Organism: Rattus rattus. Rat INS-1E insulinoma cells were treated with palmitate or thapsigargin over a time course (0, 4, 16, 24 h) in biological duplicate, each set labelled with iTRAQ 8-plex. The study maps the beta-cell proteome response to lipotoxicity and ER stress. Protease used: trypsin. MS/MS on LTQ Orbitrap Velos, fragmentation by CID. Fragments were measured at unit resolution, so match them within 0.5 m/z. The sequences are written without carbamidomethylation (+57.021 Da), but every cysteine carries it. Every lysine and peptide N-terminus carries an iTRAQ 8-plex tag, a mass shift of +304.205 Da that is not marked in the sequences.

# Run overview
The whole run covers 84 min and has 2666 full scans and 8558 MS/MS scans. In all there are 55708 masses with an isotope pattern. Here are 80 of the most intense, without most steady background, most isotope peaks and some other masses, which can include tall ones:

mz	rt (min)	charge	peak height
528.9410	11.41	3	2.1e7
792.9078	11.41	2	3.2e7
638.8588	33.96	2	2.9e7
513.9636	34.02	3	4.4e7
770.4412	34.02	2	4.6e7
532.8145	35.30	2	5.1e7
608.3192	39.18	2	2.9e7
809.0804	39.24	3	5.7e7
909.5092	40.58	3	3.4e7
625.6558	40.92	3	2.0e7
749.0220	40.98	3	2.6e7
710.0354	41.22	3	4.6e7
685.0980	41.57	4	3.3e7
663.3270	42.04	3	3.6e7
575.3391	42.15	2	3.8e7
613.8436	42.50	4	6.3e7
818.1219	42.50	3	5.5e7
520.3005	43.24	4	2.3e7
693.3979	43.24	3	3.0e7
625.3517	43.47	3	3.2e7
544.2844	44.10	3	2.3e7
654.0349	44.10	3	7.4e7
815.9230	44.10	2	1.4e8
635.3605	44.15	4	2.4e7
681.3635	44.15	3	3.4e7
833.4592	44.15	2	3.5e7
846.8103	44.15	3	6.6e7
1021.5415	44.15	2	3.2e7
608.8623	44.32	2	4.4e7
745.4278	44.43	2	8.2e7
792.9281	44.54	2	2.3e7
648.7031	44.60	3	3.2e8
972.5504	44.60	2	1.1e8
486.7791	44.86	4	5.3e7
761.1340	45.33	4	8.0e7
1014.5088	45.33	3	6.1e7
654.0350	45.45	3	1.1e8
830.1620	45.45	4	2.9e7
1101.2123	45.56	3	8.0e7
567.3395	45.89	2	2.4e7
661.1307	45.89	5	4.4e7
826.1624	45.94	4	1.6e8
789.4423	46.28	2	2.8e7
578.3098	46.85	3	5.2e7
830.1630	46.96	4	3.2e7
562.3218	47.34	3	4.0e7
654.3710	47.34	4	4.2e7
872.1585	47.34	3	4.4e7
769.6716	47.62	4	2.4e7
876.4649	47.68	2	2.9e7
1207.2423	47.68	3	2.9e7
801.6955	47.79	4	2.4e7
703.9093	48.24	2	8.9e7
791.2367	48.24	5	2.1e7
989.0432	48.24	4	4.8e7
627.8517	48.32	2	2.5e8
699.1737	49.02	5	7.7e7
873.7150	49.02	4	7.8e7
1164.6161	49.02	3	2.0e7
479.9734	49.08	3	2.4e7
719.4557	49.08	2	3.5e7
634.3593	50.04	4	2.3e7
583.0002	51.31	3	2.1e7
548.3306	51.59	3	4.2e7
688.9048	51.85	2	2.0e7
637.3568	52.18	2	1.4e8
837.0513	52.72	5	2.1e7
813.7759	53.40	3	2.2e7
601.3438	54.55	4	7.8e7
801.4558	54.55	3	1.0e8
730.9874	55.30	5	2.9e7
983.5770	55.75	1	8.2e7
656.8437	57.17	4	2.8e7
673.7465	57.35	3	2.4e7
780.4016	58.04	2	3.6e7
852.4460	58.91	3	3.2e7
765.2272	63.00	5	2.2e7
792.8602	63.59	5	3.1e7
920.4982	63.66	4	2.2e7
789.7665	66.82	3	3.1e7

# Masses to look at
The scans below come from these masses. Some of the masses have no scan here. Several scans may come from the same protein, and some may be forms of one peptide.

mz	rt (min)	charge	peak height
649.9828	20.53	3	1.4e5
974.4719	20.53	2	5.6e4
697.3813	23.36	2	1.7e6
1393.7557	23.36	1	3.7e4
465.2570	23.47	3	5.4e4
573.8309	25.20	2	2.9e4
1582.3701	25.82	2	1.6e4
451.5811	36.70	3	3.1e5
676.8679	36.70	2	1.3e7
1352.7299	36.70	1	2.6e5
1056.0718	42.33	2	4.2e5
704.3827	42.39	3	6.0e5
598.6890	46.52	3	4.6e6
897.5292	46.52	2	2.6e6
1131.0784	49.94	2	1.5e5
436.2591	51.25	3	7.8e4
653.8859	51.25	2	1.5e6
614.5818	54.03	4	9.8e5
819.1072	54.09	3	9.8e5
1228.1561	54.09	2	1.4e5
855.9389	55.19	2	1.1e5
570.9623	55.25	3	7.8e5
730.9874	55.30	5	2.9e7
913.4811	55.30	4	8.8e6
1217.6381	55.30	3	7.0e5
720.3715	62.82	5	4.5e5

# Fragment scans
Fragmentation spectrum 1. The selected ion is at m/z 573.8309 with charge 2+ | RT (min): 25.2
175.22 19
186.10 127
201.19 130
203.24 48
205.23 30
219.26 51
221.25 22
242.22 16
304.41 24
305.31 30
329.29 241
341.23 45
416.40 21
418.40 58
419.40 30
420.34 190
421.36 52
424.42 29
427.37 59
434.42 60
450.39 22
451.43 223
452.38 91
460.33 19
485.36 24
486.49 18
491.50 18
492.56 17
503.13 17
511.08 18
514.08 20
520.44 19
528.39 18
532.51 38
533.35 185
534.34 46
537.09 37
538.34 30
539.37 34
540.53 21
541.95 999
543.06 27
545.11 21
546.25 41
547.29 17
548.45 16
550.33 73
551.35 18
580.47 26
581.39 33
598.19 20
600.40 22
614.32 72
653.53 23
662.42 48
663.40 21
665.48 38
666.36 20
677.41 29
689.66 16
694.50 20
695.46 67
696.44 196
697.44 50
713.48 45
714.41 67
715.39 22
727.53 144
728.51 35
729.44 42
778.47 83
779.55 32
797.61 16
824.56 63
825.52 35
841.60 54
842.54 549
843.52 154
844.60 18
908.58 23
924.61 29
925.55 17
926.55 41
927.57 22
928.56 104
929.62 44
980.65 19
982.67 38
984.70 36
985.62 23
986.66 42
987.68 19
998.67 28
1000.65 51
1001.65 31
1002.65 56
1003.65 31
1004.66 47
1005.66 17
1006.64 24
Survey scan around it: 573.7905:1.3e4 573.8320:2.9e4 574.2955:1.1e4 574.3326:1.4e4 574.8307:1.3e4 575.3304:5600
Labelled peaks: none made
Best hit: unknown

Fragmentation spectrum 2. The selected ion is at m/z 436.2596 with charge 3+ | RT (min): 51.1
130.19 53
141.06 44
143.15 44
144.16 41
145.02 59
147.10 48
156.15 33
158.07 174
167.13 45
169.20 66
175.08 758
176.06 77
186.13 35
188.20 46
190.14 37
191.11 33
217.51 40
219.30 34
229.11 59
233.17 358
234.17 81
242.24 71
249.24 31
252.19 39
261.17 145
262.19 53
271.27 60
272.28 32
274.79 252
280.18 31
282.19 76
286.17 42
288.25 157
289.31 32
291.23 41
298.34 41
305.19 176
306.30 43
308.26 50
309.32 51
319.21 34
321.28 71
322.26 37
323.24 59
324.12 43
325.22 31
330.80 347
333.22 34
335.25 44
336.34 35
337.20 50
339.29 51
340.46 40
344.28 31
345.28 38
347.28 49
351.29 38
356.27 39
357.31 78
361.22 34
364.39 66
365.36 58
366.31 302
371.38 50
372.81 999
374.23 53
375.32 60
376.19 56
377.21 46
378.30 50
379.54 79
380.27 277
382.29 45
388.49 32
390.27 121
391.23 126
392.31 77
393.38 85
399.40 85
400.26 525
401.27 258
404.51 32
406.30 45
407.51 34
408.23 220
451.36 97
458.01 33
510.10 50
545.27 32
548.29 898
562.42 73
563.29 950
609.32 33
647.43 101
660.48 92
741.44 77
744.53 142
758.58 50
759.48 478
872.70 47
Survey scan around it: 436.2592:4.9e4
Labelled peaks: 175.08 y1 +R, 288.25 y2 +L, 548.29 y4 +LF, 274.79 y4++, 647.43 y5 +V, 744.53 y6 +P, 372.81 y6++, 563.29 b2 +EE, 660.48 b3 +P, 330.80 b3++, 759.48 b4 +V, 380.27 b4++, 158.07 y1-NH3, 545.27 b2-H2O, 406.30 a1
Best hit: EEPVLFLR
Confidence in the match: 0.99
Source protein: Paladin (Pald1, D3ZCT5, Rattus norvegicus)

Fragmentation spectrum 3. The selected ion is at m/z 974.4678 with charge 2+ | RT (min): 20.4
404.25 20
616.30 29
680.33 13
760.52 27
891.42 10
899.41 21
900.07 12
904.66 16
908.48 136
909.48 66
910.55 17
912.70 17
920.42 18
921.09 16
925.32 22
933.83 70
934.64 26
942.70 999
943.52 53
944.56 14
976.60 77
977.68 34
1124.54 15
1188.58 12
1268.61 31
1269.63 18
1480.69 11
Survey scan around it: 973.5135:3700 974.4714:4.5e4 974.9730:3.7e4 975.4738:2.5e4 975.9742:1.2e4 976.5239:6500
Labelled peaks: 404.25 y3 +TQR, 680.33 y5 +M(+15.99)E, 760.52 b4, 976.60 b6 +TD, 1268.61 b8 +YE, 977.68 b6 isotope, 1269.63 b8 isotope
Best hit: RVAETDYEM(+15.99)ETQR
Confidence in the match: 0.90
Source protein: Neurofibromin 1 (Nf1, A0A0G2JWL3, Rattus norvegicus)

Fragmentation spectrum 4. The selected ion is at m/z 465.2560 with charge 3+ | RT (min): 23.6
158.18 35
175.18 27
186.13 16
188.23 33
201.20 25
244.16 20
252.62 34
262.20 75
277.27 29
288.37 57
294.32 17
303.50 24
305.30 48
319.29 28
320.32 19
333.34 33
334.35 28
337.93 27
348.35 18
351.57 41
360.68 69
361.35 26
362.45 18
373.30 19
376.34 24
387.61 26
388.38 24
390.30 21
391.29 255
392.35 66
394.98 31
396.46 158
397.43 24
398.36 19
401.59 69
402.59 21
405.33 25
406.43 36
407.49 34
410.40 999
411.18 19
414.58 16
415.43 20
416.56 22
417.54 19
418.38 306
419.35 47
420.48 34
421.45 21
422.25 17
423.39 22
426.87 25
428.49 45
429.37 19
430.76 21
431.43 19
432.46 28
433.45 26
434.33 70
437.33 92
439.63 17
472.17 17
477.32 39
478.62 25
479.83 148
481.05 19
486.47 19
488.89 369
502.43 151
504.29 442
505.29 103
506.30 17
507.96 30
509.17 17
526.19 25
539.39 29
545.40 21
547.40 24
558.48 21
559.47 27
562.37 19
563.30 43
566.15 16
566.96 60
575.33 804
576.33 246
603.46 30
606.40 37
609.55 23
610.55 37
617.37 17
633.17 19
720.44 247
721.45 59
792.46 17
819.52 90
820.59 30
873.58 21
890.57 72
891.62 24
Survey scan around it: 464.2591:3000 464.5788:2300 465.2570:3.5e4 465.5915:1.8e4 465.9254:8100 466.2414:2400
Labelled peaks: 175.18 y1 +R, 262.20 y2 +S, 391.29 y3 +E, 504.29 y4 +I, 575.33 y5 +A, 477.32 b2 +TA, 606.40 b3 +E, 720.44 b4 +N, 819.52 b5 +V, 410.40 b5++, 890.57 b6 +A, 502.43 b7++ +I, 158.18 y1-NH3, 392.35 y3 isotope, 505.29 y4 isotope, 576.33 y5 isotope, 721.45 b4 isotope, 820.59 b5 isotope, 891.62 b6 isotope
Best hit: TAENVAIESR
Confidence in the match: 0.99
Source protein: SH3 and multiple ankyrin repeat domains protein 2 (Shank2, Q9QX74, Rattus norvegicus)

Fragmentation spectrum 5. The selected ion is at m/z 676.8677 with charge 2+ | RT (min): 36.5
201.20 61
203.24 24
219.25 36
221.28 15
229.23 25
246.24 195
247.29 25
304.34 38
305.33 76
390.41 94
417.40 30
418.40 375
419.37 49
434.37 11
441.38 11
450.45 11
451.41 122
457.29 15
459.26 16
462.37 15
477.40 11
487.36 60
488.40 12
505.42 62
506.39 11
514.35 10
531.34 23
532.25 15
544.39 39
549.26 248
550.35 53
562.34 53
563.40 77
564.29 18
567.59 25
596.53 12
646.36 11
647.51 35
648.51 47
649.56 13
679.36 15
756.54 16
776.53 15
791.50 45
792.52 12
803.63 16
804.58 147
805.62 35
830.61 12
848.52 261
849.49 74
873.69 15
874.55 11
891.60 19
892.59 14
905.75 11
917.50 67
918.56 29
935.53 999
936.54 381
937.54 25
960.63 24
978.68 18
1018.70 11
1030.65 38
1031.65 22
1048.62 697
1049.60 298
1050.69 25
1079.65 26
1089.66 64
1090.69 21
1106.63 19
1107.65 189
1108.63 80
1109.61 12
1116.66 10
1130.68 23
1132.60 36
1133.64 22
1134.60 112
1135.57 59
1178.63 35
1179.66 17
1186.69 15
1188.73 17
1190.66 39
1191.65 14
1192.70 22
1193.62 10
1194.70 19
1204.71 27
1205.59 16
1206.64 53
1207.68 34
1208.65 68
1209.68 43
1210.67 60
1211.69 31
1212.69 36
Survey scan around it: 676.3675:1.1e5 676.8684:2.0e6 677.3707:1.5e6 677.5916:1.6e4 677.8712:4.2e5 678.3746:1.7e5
Labelled peaks: 246.24 y2 +AR, 549.26 y5 +SSE, 791.50 y7 +LE, 848.52 y8 +G, 935.53 y9 +S, 418.40 b1 +I, 505.42 b2 +S, 562.34 b3 +G, 804.58 b5 +LE, 1107.65 b8 +SSE, 1178.63 b9 +A, 229.23 y2-NH3, 531.34 y5-H2O, 917.50 y9-H2O, 487.36 b2-H2O, 544.39 b3-H2O, 960.63 b7-H2O, 1089.66 b8-H2O, 390.41 a1, 647.51 a4, 1079.65 a8, 419.37 b1 isotope, 488.40 b2-H2O isotope, 506.39 b2 isotope, 550.35 y5 isotope, 792.52 y7 isotope, 805.62 b5 isotope, 849.49 y8 isotope, 936.54 y9 isotope, 1090.69 b8-H2O isotope, 1108.63 b8 isotope, 1179.66 b9 isotope
Best hit: ISGLESSEAR
Confidence in the match: 0.99
Source protein: ADP-ribosylation factor GTPase-activating protein 2 (Arfgap2, Q3MID3, Rattus norvegicus)

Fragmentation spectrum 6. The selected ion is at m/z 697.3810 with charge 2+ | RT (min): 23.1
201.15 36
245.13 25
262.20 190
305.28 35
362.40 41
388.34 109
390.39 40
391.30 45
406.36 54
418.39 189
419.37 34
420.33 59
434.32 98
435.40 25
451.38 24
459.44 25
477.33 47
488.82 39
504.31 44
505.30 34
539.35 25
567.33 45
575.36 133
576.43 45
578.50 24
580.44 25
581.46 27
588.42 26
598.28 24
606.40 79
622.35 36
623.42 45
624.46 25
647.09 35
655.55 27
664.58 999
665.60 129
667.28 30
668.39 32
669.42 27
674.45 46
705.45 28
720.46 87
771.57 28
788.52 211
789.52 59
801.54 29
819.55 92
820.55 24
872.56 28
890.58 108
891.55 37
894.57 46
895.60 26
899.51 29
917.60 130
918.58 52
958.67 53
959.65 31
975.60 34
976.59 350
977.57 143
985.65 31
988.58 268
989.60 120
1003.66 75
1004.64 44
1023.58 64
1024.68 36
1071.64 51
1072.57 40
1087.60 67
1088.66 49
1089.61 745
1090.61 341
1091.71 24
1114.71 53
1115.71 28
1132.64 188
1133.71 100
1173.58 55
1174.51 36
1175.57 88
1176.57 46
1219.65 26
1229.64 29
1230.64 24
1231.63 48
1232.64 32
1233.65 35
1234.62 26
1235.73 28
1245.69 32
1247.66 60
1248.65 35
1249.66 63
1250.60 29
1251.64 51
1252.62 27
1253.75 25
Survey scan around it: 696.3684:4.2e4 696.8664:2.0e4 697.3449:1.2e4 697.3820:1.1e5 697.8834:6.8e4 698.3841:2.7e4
The same neutral mass as scan 4, at another charge and at about the same time. Shared peaks include that scan's b3, b4, b5, b6, y2, y3, y4 and y5.
Labelled peaks: 262.20 y2 +SR, 391.30 y3 +E, 504.31 y4 +I, 575.36 y5 +A, 674.45 y6 +V, 788.52 y7 +N, 917.60 y8 +E, 988.58 y9 +A, 406.36 b1 +T, 477.33 b2 +A, 606.40 b3 +E, 720.46 b4 +N, 819.55 b5 +V, 890.58 b6 +A, 1003.66 b7 +I, 1132.64 b8 +E, 1219.65 b9 +S, 899.51 y8-H2O, 588.42 b3-H2O, 801.54 b5-H2O, 872.56 b6-H2O, 985.65 b7-H2O, 1114.71 b8-H2O, 578.50 a3, 576.43 y5 isotope, 789.52 y7 isotope, 820.55 b5 isotope, 891.55 b6 isotope, 918.58 y8 isotope, 989.60 y9 isotope, 1004.64 b7 isotope, 1133.71 b8 isotope
Best hit: TAENVAIESR
Confidence in the match: 0.99
Source protein: SH3 and multiple ankyrin repeat domains protein 2 (Shank2, Q9QX74, Rattus norvegicus)

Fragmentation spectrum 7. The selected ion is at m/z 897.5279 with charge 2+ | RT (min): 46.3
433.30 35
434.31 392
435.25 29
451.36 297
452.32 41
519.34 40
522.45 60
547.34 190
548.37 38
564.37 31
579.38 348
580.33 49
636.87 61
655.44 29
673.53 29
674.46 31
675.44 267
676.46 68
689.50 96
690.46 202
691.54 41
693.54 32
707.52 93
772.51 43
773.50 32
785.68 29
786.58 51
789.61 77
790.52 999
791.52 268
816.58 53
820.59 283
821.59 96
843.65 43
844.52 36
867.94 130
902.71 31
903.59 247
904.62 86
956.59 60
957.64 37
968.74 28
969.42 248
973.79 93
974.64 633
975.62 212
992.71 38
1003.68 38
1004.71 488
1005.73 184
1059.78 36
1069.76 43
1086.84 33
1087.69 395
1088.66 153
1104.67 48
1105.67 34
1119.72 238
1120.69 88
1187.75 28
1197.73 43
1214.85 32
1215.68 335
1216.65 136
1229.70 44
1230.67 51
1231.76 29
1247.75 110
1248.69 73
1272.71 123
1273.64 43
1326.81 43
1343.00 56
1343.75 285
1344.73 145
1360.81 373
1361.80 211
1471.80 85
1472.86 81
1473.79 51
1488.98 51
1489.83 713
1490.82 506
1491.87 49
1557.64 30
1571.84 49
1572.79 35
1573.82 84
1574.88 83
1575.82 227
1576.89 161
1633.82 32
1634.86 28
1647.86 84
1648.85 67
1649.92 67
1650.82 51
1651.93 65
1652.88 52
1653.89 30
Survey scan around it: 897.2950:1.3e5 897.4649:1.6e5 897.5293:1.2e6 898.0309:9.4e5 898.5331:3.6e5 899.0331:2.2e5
Labelled peaks: 451.36 y1 +K, 522.45 y2 +A, 579.38 y3 +G, 707.52 y4 +Q, 820.59 y5 +L, 1004.71 y7 +LA, 1119.72 y8 +D, 1247.75 y9 +Q, 1360.81 y10 +L, 434.31 b1 +E, 547.34 b2 +L, 675.44 b3 +Q, 790.52 b4 +D, 903.59 b5 +L, 974.64 b6 +A, 1087.69 b7 +L, 1215.68 b8 +Q, 1272.71 b9 +G, 1343.75 b10 +A, 433.30 y1-H2O, 689.50 y4-H2O, 690.46 y4-NH3, 1229.70 y9-H2O, 1230.67 y9-NH3, 772.51 b4-H2O, 956.59 b6-H2O, 1069.76 b7-H2O, 1197.73 b8-H2O, 1326.81 b10-NH3, 519.34 a2, 1187.75 a8, 435.25 b1 isotope, 452.32 y1 isotope, 548.37 b2 isotope, 580.33 y3 isotope, 676.46 b3 isotope, 691.54 y4-NH3 isotope, 791.52 b4 isotope, 821.59 y5 isotope, 904.62 b5 isotope, 975.62 b6 isotope, 1005.73 y7 isotope, 1088.66 b7 isotope, 1120.69 y8 isotope, 1216.65 b8 isotope, 1231.76 y9-NH3 isotope, 1248.69 y9 isotope, 1273.64 b9 isotope, 1344.73 b10 isotope, 1361.80 y10 isotope
Best hit: ELQDLALQGAK
Confidence in the match: 0.99
Source protein: Chromogranin-A (Chga, P10354, Rattus norvegicus)

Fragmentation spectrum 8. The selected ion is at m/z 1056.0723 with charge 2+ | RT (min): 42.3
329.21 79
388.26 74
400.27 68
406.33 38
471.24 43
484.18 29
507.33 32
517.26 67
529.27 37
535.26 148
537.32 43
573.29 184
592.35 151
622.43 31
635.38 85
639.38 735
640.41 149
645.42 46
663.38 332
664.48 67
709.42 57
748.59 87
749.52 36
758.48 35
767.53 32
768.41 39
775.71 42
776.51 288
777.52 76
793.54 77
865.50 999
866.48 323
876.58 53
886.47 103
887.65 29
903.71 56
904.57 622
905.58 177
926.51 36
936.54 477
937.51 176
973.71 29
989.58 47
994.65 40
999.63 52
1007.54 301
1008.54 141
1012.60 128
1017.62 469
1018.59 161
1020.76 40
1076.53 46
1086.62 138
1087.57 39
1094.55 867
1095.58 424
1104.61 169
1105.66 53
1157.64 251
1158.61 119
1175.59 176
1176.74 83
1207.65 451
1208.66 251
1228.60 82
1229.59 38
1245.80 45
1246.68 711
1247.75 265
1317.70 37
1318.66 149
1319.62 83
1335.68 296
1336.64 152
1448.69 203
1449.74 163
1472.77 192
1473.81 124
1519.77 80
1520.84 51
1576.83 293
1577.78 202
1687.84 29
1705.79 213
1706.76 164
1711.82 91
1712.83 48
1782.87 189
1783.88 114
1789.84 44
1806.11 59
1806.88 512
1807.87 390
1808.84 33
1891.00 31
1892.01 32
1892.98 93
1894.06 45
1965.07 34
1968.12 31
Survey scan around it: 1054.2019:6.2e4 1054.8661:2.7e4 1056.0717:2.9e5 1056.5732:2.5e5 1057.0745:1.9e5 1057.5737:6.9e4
Labelled peaks: 329.21 y3 +PGR, 400.27 y4 +A, 471.24 y5 +A, 639.38 y7 +PA, 768.41 y8 +E, 865.50 y9 +P, 936.54 y10 +A, 1007.54 y11 +A, 1094.55 y12 +S, 1207.65 y13 +I, 1335.68 y14 +Q, 1448.69 y15 +L, 1519.77 y16 +A, 1576.83 y17 +G, 1705.79 y18 +E, 406.33 b1 +T, 535.26 b2 +E, 592.35 b3 +G, 663.38 b4 +A, 776.51 b5 +L, 904.57 b6 +Q, 1017.62 b7 +I, 1104.61 b8 +S, 1175.59 b9 +A, 1246.68 b10 +A, 1472.77 b12 +PE, 1711.82 b15 +PAA, 1782.87 b16 +A, 622.43 y7-NH3, 1076.53 y12-H2O, 1317.70 y14-H2O, 1318.66 y14-NH3, 1687.84 y18-H2O, 517.26 b2-H2O, 645.42 b4-H2O, 758.48 b5-H2O, 886.47 b6-H2O, 999.63 b7-H2O, 1086.62 b8-H2O, 1157.64 b9-H2O, 1228.60 b10-H2O, 507.33 a2, 635.38 a4, 748.59 a5, 876.58 a6, 640.41 y7 isotope, 664.48 b4 isotope, 777.52 b5 isotope, 866.48 y9 isotope, 887.65 b6-H2O isotope, 905.58 b6 isotope, 937.51 y10 isotope, 1008.54 y11 isotope, 1018.59 b7 isotope, 1095.58 y12 isotope, 1105.66 b8 isotope, 1176.74 b9 isotope, 1208.66 y13 isotope, 1247.75 b10 isotope, 1319.62 y14-NH3 isotope, 1336.64 y14 isotope, 1449.74 y15 isotope, 1473.81 b12 isotope, 1520.84 y16 isotope, 1577.78 y17 isotope, 1706.76 y18 isotope, 1712.83 b15 isotope, 1783.88 b16 isotope
Best hit: TEGALQISAAPEPAAAPGR
Confidence in the match: 0.99
Source protein: SH3 and multiple ankyrin repeat domains protein 2 (Shank2, Q9QX74, Rattus norvegicus)

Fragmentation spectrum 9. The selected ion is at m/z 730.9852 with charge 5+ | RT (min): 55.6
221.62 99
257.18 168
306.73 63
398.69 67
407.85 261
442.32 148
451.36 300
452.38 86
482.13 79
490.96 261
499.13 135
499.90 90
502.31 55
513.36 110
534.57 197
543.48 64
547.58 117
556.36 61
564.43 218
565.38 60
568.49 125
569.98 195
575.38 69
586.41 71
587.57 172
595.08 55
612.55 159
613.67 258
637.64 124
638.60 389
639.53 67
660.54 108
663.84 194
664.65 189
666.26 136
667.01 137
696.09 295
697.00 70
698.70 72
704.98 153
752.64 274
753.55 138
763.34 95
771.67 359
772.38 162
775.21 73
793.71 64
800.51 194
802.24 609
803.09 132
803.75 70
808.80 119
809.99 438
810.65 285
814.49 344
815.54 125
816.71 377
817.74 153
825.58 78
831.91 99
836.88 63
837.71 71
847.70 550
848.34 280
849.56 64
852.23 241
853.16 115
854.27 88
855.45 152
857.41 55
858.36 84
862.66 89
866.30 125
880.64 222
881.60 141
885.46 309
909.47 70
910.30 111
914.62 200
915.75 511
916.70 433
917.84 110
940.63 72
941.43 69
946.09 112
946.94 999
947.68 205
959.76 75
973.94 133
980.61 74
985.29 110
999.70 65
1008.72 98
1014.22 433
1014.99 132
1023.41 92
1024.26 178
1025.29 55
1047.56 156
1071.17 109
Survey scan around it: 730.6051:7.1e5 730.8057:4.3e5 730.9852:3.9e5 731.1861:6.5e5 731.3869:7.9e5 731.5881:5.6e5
Labelled peaks: 771.67 y19+++, 809.99 y20+++ +D, 946.94 y24+++, 1014.22 y26+++ +SD, 442.32 b1 +H, 221.62 b1++, 513.36 b2 +A, 257.18 b2++, 306.73 b3++ +V, 814.49 b5 +SD, 407.85 b5++, 980.61 b7-H2O, 847.70 y21+++ or b20+++, 885.46 y14++ or y22+++, 815.54 b5 isotope
Best hit: HAVSDPSILDSLDLNEDEREVLINNINRR
Confidence in the match: 0.98
Source protein: Eukaryotic translation initiation factor 2 subunit 1 (Eif2s1, P68101, Rattus norvegicus)

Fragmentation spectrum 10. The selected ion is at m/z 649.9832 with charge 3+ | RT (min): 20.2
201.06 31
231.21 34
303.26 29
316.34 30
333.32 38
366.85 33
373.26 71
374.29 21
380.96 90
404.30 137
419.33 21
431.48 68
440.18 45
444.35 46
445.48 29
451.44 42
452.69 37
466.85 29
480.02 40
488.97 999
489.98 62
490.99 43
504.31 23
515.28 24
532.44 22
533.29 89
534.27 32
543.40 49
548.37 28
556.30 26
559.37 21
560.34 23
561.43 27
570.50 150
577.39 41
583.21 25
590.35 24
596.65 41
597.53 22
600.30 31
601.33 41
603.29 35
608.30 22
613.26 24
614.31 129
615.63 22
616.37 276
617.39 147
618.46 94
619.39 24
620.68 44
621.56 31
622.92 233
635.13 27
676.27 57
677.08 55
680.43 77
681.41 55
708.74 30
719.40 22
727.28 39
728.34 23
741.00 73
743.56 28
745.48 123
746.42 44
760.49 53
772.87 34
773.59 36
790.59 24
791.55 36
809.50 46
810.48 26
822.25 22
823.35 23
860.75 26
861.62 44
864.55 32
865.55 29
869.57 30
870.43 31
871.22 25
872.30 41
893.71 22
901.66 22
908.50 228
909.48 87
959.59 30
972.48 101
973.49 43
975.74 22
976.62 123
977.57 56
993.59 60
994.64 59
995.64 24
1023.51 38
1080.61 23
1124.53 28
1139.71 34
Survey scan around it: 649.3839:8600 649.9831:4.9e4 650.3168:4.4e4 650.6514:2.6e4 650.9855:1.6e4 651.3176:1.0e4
The same neutral mass as scan 3, at another charge and at about the same time. Recurring here: that scan's b4, b6, y3 and y5.
Labelled peaks: 303.26 y2 +QR, 404.30 y3 +T, 533.29 y4 +E, 680.43 y5 +M(+15.99), 809.50 y6 +E, 972.48 y7 +Y, 760.49 b4, 380.96 b4++, 861.62 b5 +T, 976.62 b6 +D, 488.97 b6++, 1139.71 b7 +Y, 570.50 b7++, 515.28 y4-H2O, 532.44 a2, 534.27 y4 isotope, 810.48 y6 isotope, 973.49 y7 isotope, 977.57 b6 isotope
Best hit: RVAETDYEM(+15.99)ETQR
Confidence in the match: 0.99
Source protein: Neurofibromin 1 (Nf1, A0A0G2JWL3, Rattus norvegicus)

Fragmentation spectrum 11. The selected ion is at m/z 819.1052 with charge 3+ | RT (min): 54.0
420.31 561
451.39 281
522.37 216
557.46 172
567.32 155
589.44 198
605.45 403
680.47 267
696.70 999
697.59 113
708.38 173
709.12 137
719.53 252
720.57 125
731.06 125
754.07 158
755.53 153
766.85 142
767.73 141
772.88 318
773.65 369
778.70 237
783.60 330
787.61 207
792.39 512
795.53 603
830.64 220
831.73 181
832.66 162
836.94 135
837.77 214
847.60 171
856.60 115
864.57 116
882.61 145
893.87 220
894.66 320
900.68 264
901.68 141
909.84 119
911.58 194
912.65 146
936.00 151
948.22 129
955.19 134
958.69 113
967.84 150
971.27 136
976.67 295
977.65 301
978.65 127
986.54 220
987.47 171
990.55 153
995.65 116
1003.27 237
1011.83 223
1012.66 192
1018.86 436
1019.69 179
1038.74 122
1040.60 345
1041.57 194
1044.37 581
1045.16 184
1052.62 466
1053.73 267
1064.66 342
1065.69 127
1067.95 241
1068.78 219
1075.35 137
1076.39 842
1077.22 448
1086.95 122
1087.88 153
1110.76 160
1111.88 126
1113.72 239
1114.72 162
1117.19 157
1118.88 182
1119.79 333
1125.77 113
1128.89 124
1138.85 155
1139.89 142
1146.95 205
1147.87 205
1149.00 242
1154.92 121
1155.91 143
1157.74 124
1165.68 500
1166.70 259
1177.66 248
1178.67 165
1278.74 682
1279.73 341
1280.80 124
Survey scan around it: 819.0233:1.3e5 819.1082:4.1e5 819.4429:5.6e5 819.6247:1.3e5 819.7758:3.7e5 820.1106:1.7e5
Labelled peaks: 451.39 y1 +K, 522.37 y2 +A, 783.60 y4 +NM(+15.99), 911.58 y5 +Q, 1040.60 y6 +E, 1177.66 y7 +H, 731.06 y10++ +GLL, 787.61 y11++ +L, 1018.86 y15++, 420.31 b1 +D, 567.32 b2 +F, 680.47 b3 +I, 795.53 b4 +D, 995.65 b6 +SL, 1052.62 b7 +G, 1165.68 b8 +L, 1278.74 b9 +L, 708.38 b10++ +H, 772.88 b11++ +E, 836.94 b12++ +Q, 967.84 b14++ +NM(+15.99), 1003.27 b15++ +A, 912.65 y5 isotope, 1041.57 y6 isotope, 1053.73 b7 isotope, 1166.70 b8 isotope, 1178.67 y7 isotope, 1279.73 b9 isotope
Best hit: DFIDSLGLLHEQNM(+15.99)AK
Confidence in the match: 0.99
Source protein: Eukaryotic translation initiation factor 3 subunit M (Eif3m, A6HNV6, Rattus norvegicus)

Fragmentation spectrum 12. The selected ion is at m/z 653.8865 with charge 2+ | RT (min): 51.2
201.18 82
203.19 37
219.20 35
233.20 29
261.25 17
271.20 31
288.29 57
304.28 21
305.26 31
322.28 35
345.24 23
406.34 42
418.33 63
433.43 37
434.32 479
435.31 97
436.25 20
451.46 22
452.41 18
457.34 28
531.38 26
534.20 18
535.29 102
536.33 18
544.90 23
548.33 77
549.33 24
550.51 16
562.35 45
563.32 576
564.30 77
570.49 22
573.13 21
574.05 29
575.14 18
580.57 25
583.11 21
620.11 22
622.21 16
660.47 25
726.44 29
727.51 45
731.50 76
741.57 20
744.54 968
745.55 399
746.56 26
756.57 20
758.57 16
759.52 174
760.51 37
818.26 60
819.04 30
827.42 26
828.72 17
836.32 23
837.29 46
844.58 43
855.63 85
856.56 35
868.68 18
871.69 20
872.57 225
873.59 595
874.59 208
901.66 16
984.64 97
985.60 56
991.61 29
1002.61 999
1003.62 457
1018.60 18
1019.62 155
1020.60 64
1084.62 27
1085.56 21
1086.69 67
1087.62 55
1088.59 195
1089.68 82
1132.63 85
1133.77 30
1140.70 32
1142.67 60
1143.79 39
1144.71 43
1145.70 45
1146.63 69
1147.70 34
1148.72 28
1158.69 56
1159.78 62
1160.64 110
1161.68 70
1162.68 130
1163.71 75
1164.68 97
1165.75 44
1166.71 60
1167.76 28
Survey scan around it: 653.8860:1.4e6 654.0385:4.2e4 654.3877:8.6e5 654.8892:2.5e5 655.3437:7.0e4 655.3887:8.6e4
Same neutral mass as scan 2, in a different charge state and at about the same time. Recurring here: scan 2's b2, b3, b4, y2, y4 and y6.
Labelled peaks: 288.29 y2 +LR, 435.31 y3 +F, 548.33 y4 +L, 744.54 y6 +PV, 873.59 y7 +E, 434.32 b1 +E, 563.32 b2 +E, 660.47 b3 +P, 759.52 b4 +V, 872.57 b5 +L, 1019.62 b6 +F, 1132.63 b7 +L, 271.20 y2-NH3, 418.33 y3-NH3, 531.38 y4-NH3, 727.51 y6-NH3, 855.63 y7-H2O, 406.34 a1, 535.29 a2, 731.50 a4, 844.58 a5, 991.61 a6, 436.25 y3 isotope, 549.33 y4 isotope, 564.30 b2 isotope, 745.55 y6 isotope, 760.51 b4 isotope, 874.59 y7 isotope, 1020.60 b6 isotope, 1133.77 b7 isotope
Best hit: EEPVLFLR
Confidence in the match: 0.99
Source protein: Paladin (Pald1, D3ZCT5, Rattus norvegicus)

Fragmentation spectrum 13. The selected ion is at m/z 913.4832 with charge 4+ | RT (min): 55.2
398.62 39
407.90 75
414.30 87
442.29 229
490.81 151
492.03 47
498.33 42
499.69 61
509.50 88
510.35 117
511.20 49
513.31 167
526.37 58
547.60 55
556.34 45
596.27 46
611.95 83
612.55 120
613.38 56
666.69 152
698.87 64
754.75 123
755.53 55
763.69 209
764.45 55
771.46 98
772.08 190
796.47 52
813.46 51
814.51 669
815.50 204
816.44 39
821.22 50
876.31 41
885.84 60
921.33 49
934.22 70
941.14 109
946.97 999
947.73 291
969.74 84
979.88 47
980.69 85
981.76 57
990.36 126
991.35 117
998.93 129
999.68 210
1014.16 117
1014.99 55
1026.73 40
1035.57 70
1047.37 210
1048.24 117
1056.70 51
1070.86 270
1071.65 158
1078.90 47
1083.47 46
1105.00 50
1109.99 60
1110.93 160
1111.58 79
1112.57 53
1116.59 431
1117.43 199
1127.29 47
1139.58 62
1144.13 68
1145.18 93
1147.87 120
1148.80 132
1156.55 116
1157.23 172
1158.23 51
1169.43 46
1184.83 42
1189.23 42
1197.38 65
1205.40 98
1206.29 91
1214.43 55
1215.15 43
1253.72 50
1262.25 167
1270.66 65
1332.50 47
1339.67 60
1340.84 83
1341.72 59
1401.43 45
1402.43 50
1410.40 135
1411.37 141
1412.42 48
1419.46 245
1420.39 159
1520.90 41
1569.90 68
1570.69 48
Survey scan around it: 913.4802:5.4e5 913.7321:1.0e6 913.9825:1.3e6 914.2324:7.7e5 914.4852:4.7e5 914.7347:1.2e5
Same neutral mass as scan 9, at another charge and at about the same time. Recurring here: scan 9's b1, b2, b5, y24+++ and y26+++.
Labelled peaks: 763.69 y12++, 998.93 y16++, 666.69 y16+++, 1056.70 y17++ +D, 1156.55 y19++ +SL, 1214.43 y20++ +D, 1419.46 y24++, 946.97 y24+++, 1014.16 y26+++ +SD, 1569.90 y27++ +V, 1070.86 y28+++ +A, 442.29 b1 +H, 513.31 b2 +A, 612.55 b3 +V, 814.51 b5 +SD, 1339.67 b10, 1147.87 y19-H2O++, 1410.40 y24-H2O++, 796.47 b5-H2O, 980.69 b7-H2O, 414.30 a1, 613.38 b3 isotope, 815.50 b5 isotope, 981.76 b7-H2O isotope
Best hit: HAVSDPSILDSLDLNEDEREVLINNINRR
Confidence in the match: 0.99
Source protein: Eukaryotic translation initiation factor 2 subunit 1 (Eif2s1, P68101, Rattus norvegicus)

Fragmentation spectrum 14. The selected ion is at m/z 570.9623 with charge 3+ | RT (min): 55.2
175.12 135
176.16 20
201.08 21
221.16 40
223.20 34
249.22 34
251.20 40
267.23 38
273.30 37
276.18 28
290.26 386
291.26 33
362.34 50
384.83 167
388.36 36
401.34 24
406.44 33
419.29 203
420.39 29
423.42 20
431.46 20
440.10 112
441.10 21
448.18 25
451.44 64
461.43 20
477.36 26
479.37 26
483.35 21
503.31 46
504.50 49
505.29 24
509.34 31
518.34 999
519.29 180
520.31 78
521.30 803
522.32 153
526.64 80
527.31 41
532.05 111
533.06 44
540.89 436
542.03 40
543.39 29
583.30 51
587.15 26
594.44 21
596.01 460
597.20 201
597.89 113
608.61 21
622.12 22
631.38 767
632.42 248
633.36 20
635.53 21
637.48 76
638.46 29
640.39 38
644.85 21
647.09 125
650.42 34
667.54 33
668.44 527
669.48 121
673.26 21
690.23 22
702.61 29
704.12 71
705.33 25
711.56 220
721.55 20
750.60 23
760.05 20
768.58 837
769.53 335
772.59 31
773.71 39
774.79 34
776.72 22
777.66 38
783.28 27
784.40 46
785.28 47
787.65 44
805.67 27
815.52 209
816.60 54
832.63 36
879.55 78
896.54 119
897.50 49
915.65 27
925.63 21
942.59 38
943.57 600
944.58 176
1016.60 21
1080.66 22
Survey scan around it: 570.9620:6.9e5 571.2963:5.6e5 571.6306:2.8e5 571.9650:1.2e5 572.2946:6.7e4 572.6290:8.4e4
Labelled peaks: 175.12 y1 +R, 290.26 y2 +D, 419.29 y3 +E, 518.34 y4 +V, 631.38 y5 +L, 768.58 y6 +H, 384.83 y6++, 896.54 y7 +Q, 596.01 y9++ +FF, 521.30 b2 +TD, 668.44 b3 +F, 815.52 b4 +F, 943.57 b5 +Q, 1080.66 b6 +H, 540.89 b6++, 647.09 b8++ +LV, 711.56 b9++ +E, 503.31 b2-H2O, 650.42 b3-H2O, 532.05 b6-H2O++, 640.39 a3, 420.39 y3 isotope, 519.29 y4 isotope, 632.42 y5 isotope, 669.48 b3 isotope, 769.53 y6 isotope, 816.60 b4 isotope, 897.50 y7 isotope, 944.58 b5 isotope
Best hit: TDFFQHLVEDR
Confidence in the match: 0.99
Source protein: SEC24 homolog B, COPII coat complex component (Sec24b, A0ABK0LR69, Rattus norvegicus)

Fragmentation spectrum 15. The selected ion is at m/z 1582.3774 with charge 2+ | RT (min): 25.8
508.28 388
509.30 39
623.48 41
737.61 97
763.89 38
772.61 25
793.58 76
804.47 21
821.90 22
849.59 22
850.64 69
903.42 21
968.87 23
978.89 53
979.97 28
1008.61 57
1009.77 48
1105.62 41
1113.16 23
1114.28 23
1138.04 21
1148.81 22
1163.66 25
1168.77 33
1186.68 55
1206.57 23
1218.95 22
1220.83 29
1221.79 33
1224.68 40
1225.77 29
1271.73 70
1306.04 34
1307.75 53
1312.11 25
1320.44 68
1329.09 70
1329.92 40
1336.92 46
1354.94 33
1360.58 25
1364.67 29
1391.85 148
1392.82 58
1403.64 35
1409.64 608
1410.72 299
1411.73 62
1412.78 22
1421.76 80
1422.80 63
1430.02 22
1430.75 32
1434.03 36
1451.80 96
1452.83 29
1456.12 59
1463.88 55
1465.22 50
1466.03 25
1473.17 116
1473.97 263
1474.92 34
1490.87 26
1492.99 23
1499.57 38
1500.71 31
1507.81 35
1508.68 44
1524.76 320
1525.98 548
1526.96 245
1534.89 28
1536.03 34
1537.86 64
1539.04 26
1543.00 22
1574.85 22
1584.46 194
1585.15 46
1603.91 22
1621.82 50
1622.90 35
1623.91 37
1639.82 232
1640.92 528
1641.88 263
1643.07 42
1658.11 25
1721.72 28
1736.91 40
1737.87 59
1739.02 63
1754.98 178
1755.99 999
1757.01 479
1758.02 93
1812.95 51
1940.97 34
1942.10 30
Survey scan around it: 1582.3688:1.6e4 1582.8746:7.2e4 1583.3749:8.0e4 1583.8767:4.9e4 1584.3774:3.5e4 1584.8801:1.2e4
Labelled peaks: 508.28 y2 +GK, 737.61 b1 +K, 850.64 b2 +I, 1525.98 b5 +QKD, 1640.92 b6 +D, 1755.99 b7 +D, 1812.95 b8 +G, 1206.57 y9-NH3, 509.30 y2 isotope, 1526.96 b5 isotope, 1641.88 b6 isotope, 1757.01 b7 isotope
Best hit: KIQKDDDGQSESQAVNGK
Confidence in the match: 0.99
Source protein: Chromogranin-A (Chga, P10354, Rattus norvegicus)

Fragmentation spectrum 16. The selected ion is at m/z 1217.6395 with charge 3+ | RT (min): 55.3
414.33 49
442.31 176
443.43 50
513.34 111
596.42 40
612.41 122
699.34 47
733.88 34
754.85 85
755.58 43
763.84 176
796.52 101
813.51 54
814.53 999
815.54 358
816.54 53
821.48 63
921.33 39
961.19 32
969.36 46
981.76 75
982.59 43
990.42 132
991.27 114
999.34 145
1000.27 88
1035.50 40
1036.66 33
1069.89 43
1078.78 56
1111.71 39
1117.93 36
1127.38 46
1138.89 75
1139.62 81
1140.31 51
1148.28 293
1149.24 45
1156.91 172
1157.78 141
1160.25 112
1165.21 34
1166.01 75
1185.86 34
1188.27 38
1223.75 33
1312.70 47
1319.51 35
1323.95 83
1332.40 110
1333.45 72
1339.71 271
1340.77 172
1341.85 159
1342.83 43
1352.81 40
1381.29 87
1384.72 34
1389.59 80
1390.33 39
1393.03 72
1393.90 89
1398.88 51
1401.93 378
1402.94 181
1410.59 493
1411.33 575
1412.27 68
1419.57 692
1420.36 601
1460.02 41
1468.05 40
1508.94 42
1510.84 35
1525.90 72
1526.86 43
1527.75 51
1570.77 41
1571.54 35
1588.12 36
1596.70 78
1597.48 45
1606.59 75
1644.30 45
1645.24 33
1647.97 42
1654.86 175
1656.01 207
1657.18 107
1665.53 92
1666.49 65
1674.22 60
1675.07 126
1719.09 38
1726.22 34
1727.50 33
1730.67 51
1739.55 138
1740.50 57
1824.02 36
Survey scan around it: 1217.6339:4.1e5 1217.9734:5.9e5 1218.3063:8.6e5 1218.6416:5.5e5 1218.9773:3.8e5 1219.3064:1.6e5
Same neutral mass as scan 13, at another charge and at about the same time. Recurring here: scan 13's b1, b2, b3, b5, b10, y16++, y19++ and y24++.
Labelled peaks: 1525.90 y12, 999.34 y16++, 1156.91 y19++ +SLD, 1419.57 y24++, 442.31 b1 +H, 513.34 b2 +A, 612.41 b3 +V, 699.34 b4 +S, 814.53 b5 +D, 1339.71 b10, 1654.86 b13 +SLD, 1223.75 y10-NH3, 796.52 b5-H2O, 414.33 a1, 443.43 b1 isotope, 815.54 b5 isotope, 1340.77 b10 isotope, 1526.86 y12 isotope, 1656.01 b13 isotope
Best hit: HAVSDPSILDSLDLNEDEREVLINNINRR
Confidence in the match: 0.90
Source protein: Eukaryotic translation initiation factor 2 subunit 1 (Eif2s1, P68101, Rattus norvegicus)

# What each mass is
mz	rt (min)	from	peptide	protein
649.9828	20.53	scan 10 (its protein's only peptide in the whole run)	RVAETDYEM(+15.99)ETQR	Nf1 (rests on one peptide)
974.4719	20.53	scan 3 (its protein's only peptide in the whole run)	RVAETDYEM(+15.99)ETQR	Nf1 (rests on one peptide)
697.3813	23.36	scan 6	TAENVAIESR	Shank2
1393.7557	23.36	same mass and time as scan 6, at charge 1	TAENVAIESR	Shank2
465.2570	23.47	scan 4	TAENVAIESR	Shank2
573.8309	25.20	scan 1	unknown	-
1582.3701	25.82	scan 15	KIQKDDDGQSESQAVNGK	Chga
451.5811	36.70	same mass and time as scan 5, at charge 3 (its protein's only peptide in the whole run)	ISGLESSEAR	Arfgap2 (rests on one peptide)
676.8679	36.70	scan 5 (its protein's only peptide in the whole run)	ISGLESSEAR	Arfgap2 (rests on one peptide)
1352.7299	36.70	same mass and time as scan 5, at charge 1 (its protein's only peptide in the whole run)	ISGLESSEAR	Arfgap2 (rests on one peptide)
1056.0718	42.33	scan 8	TEGALQISAAPEPAAAPGR	Shank2
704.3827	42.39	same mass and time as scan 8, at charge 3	TEGALQISAAPEPAAAPGR	Shank2
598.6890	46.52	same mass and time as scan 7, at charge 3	ELQDLALQGAK	Chga
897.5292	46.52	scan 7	ELQDLALQGAK	Chga
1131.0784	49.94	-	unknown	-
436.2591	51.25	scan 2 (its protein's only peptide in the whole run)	EEPVLFLR	Pald1 (rests on one peptide)
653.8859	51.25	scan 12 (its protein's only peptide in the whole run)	EEPVLFLR	Pald1 (rests on one peptide)
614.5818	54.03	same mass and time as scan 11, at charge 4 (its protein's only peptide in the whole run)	DFIDSLGLLHEQNM(+15.99)AK	Eif3m (rests on one peptide)
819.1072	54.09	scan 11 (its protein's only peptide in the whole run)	DFIDSLGLLHEQNM(+15.99)AK	Eif3m (rests on one peptide)
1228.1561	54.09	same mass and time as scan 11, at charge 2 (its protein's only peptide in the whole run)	DFIDSLGLLHEQNM(+15.99)AK	Eif3m (rests on one peptide)
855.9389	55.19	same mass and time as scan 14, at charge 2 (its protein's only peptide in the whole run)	TDFFQHLVEDR	Sec24b (rests on one peptide)
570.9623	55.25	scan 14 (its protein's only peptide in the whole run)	TDFFQHLVEDR	Sec24b (rests on one peptide)
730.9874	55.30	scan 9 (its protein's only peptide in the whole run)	HAVSDPSILDSLDLNEDEREVLINNINRR	Eif2s1 (rests on one peptide)
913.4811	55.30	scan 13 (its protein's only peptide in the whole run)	HAVSDPSILDSLDLNEDEREVLINNINRR	Eif2s1 (rests on one peptide)
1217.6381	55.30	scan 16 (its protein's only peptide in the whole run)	HAVSDPSILDSLDLNEDEREVLINNINRR	Eif2s1 (rests on one peptide)
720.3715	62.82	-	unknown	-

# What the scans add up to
- Scans 4, 6 and 8: 2 peptides of SH3 and multiple ankyrin repeat domains protein 2 (Shank2, Q9QX74, Rattus norvegicus). These scans cover residues 410-419 and 980-998 of its 1474 residues.
- Scans 7 and 15: 2 peptides of Chromogranin-A (Chga, P10354, Rattus norvegicus). These scans cover residues 78-88 and 277-294 of its 466 residues.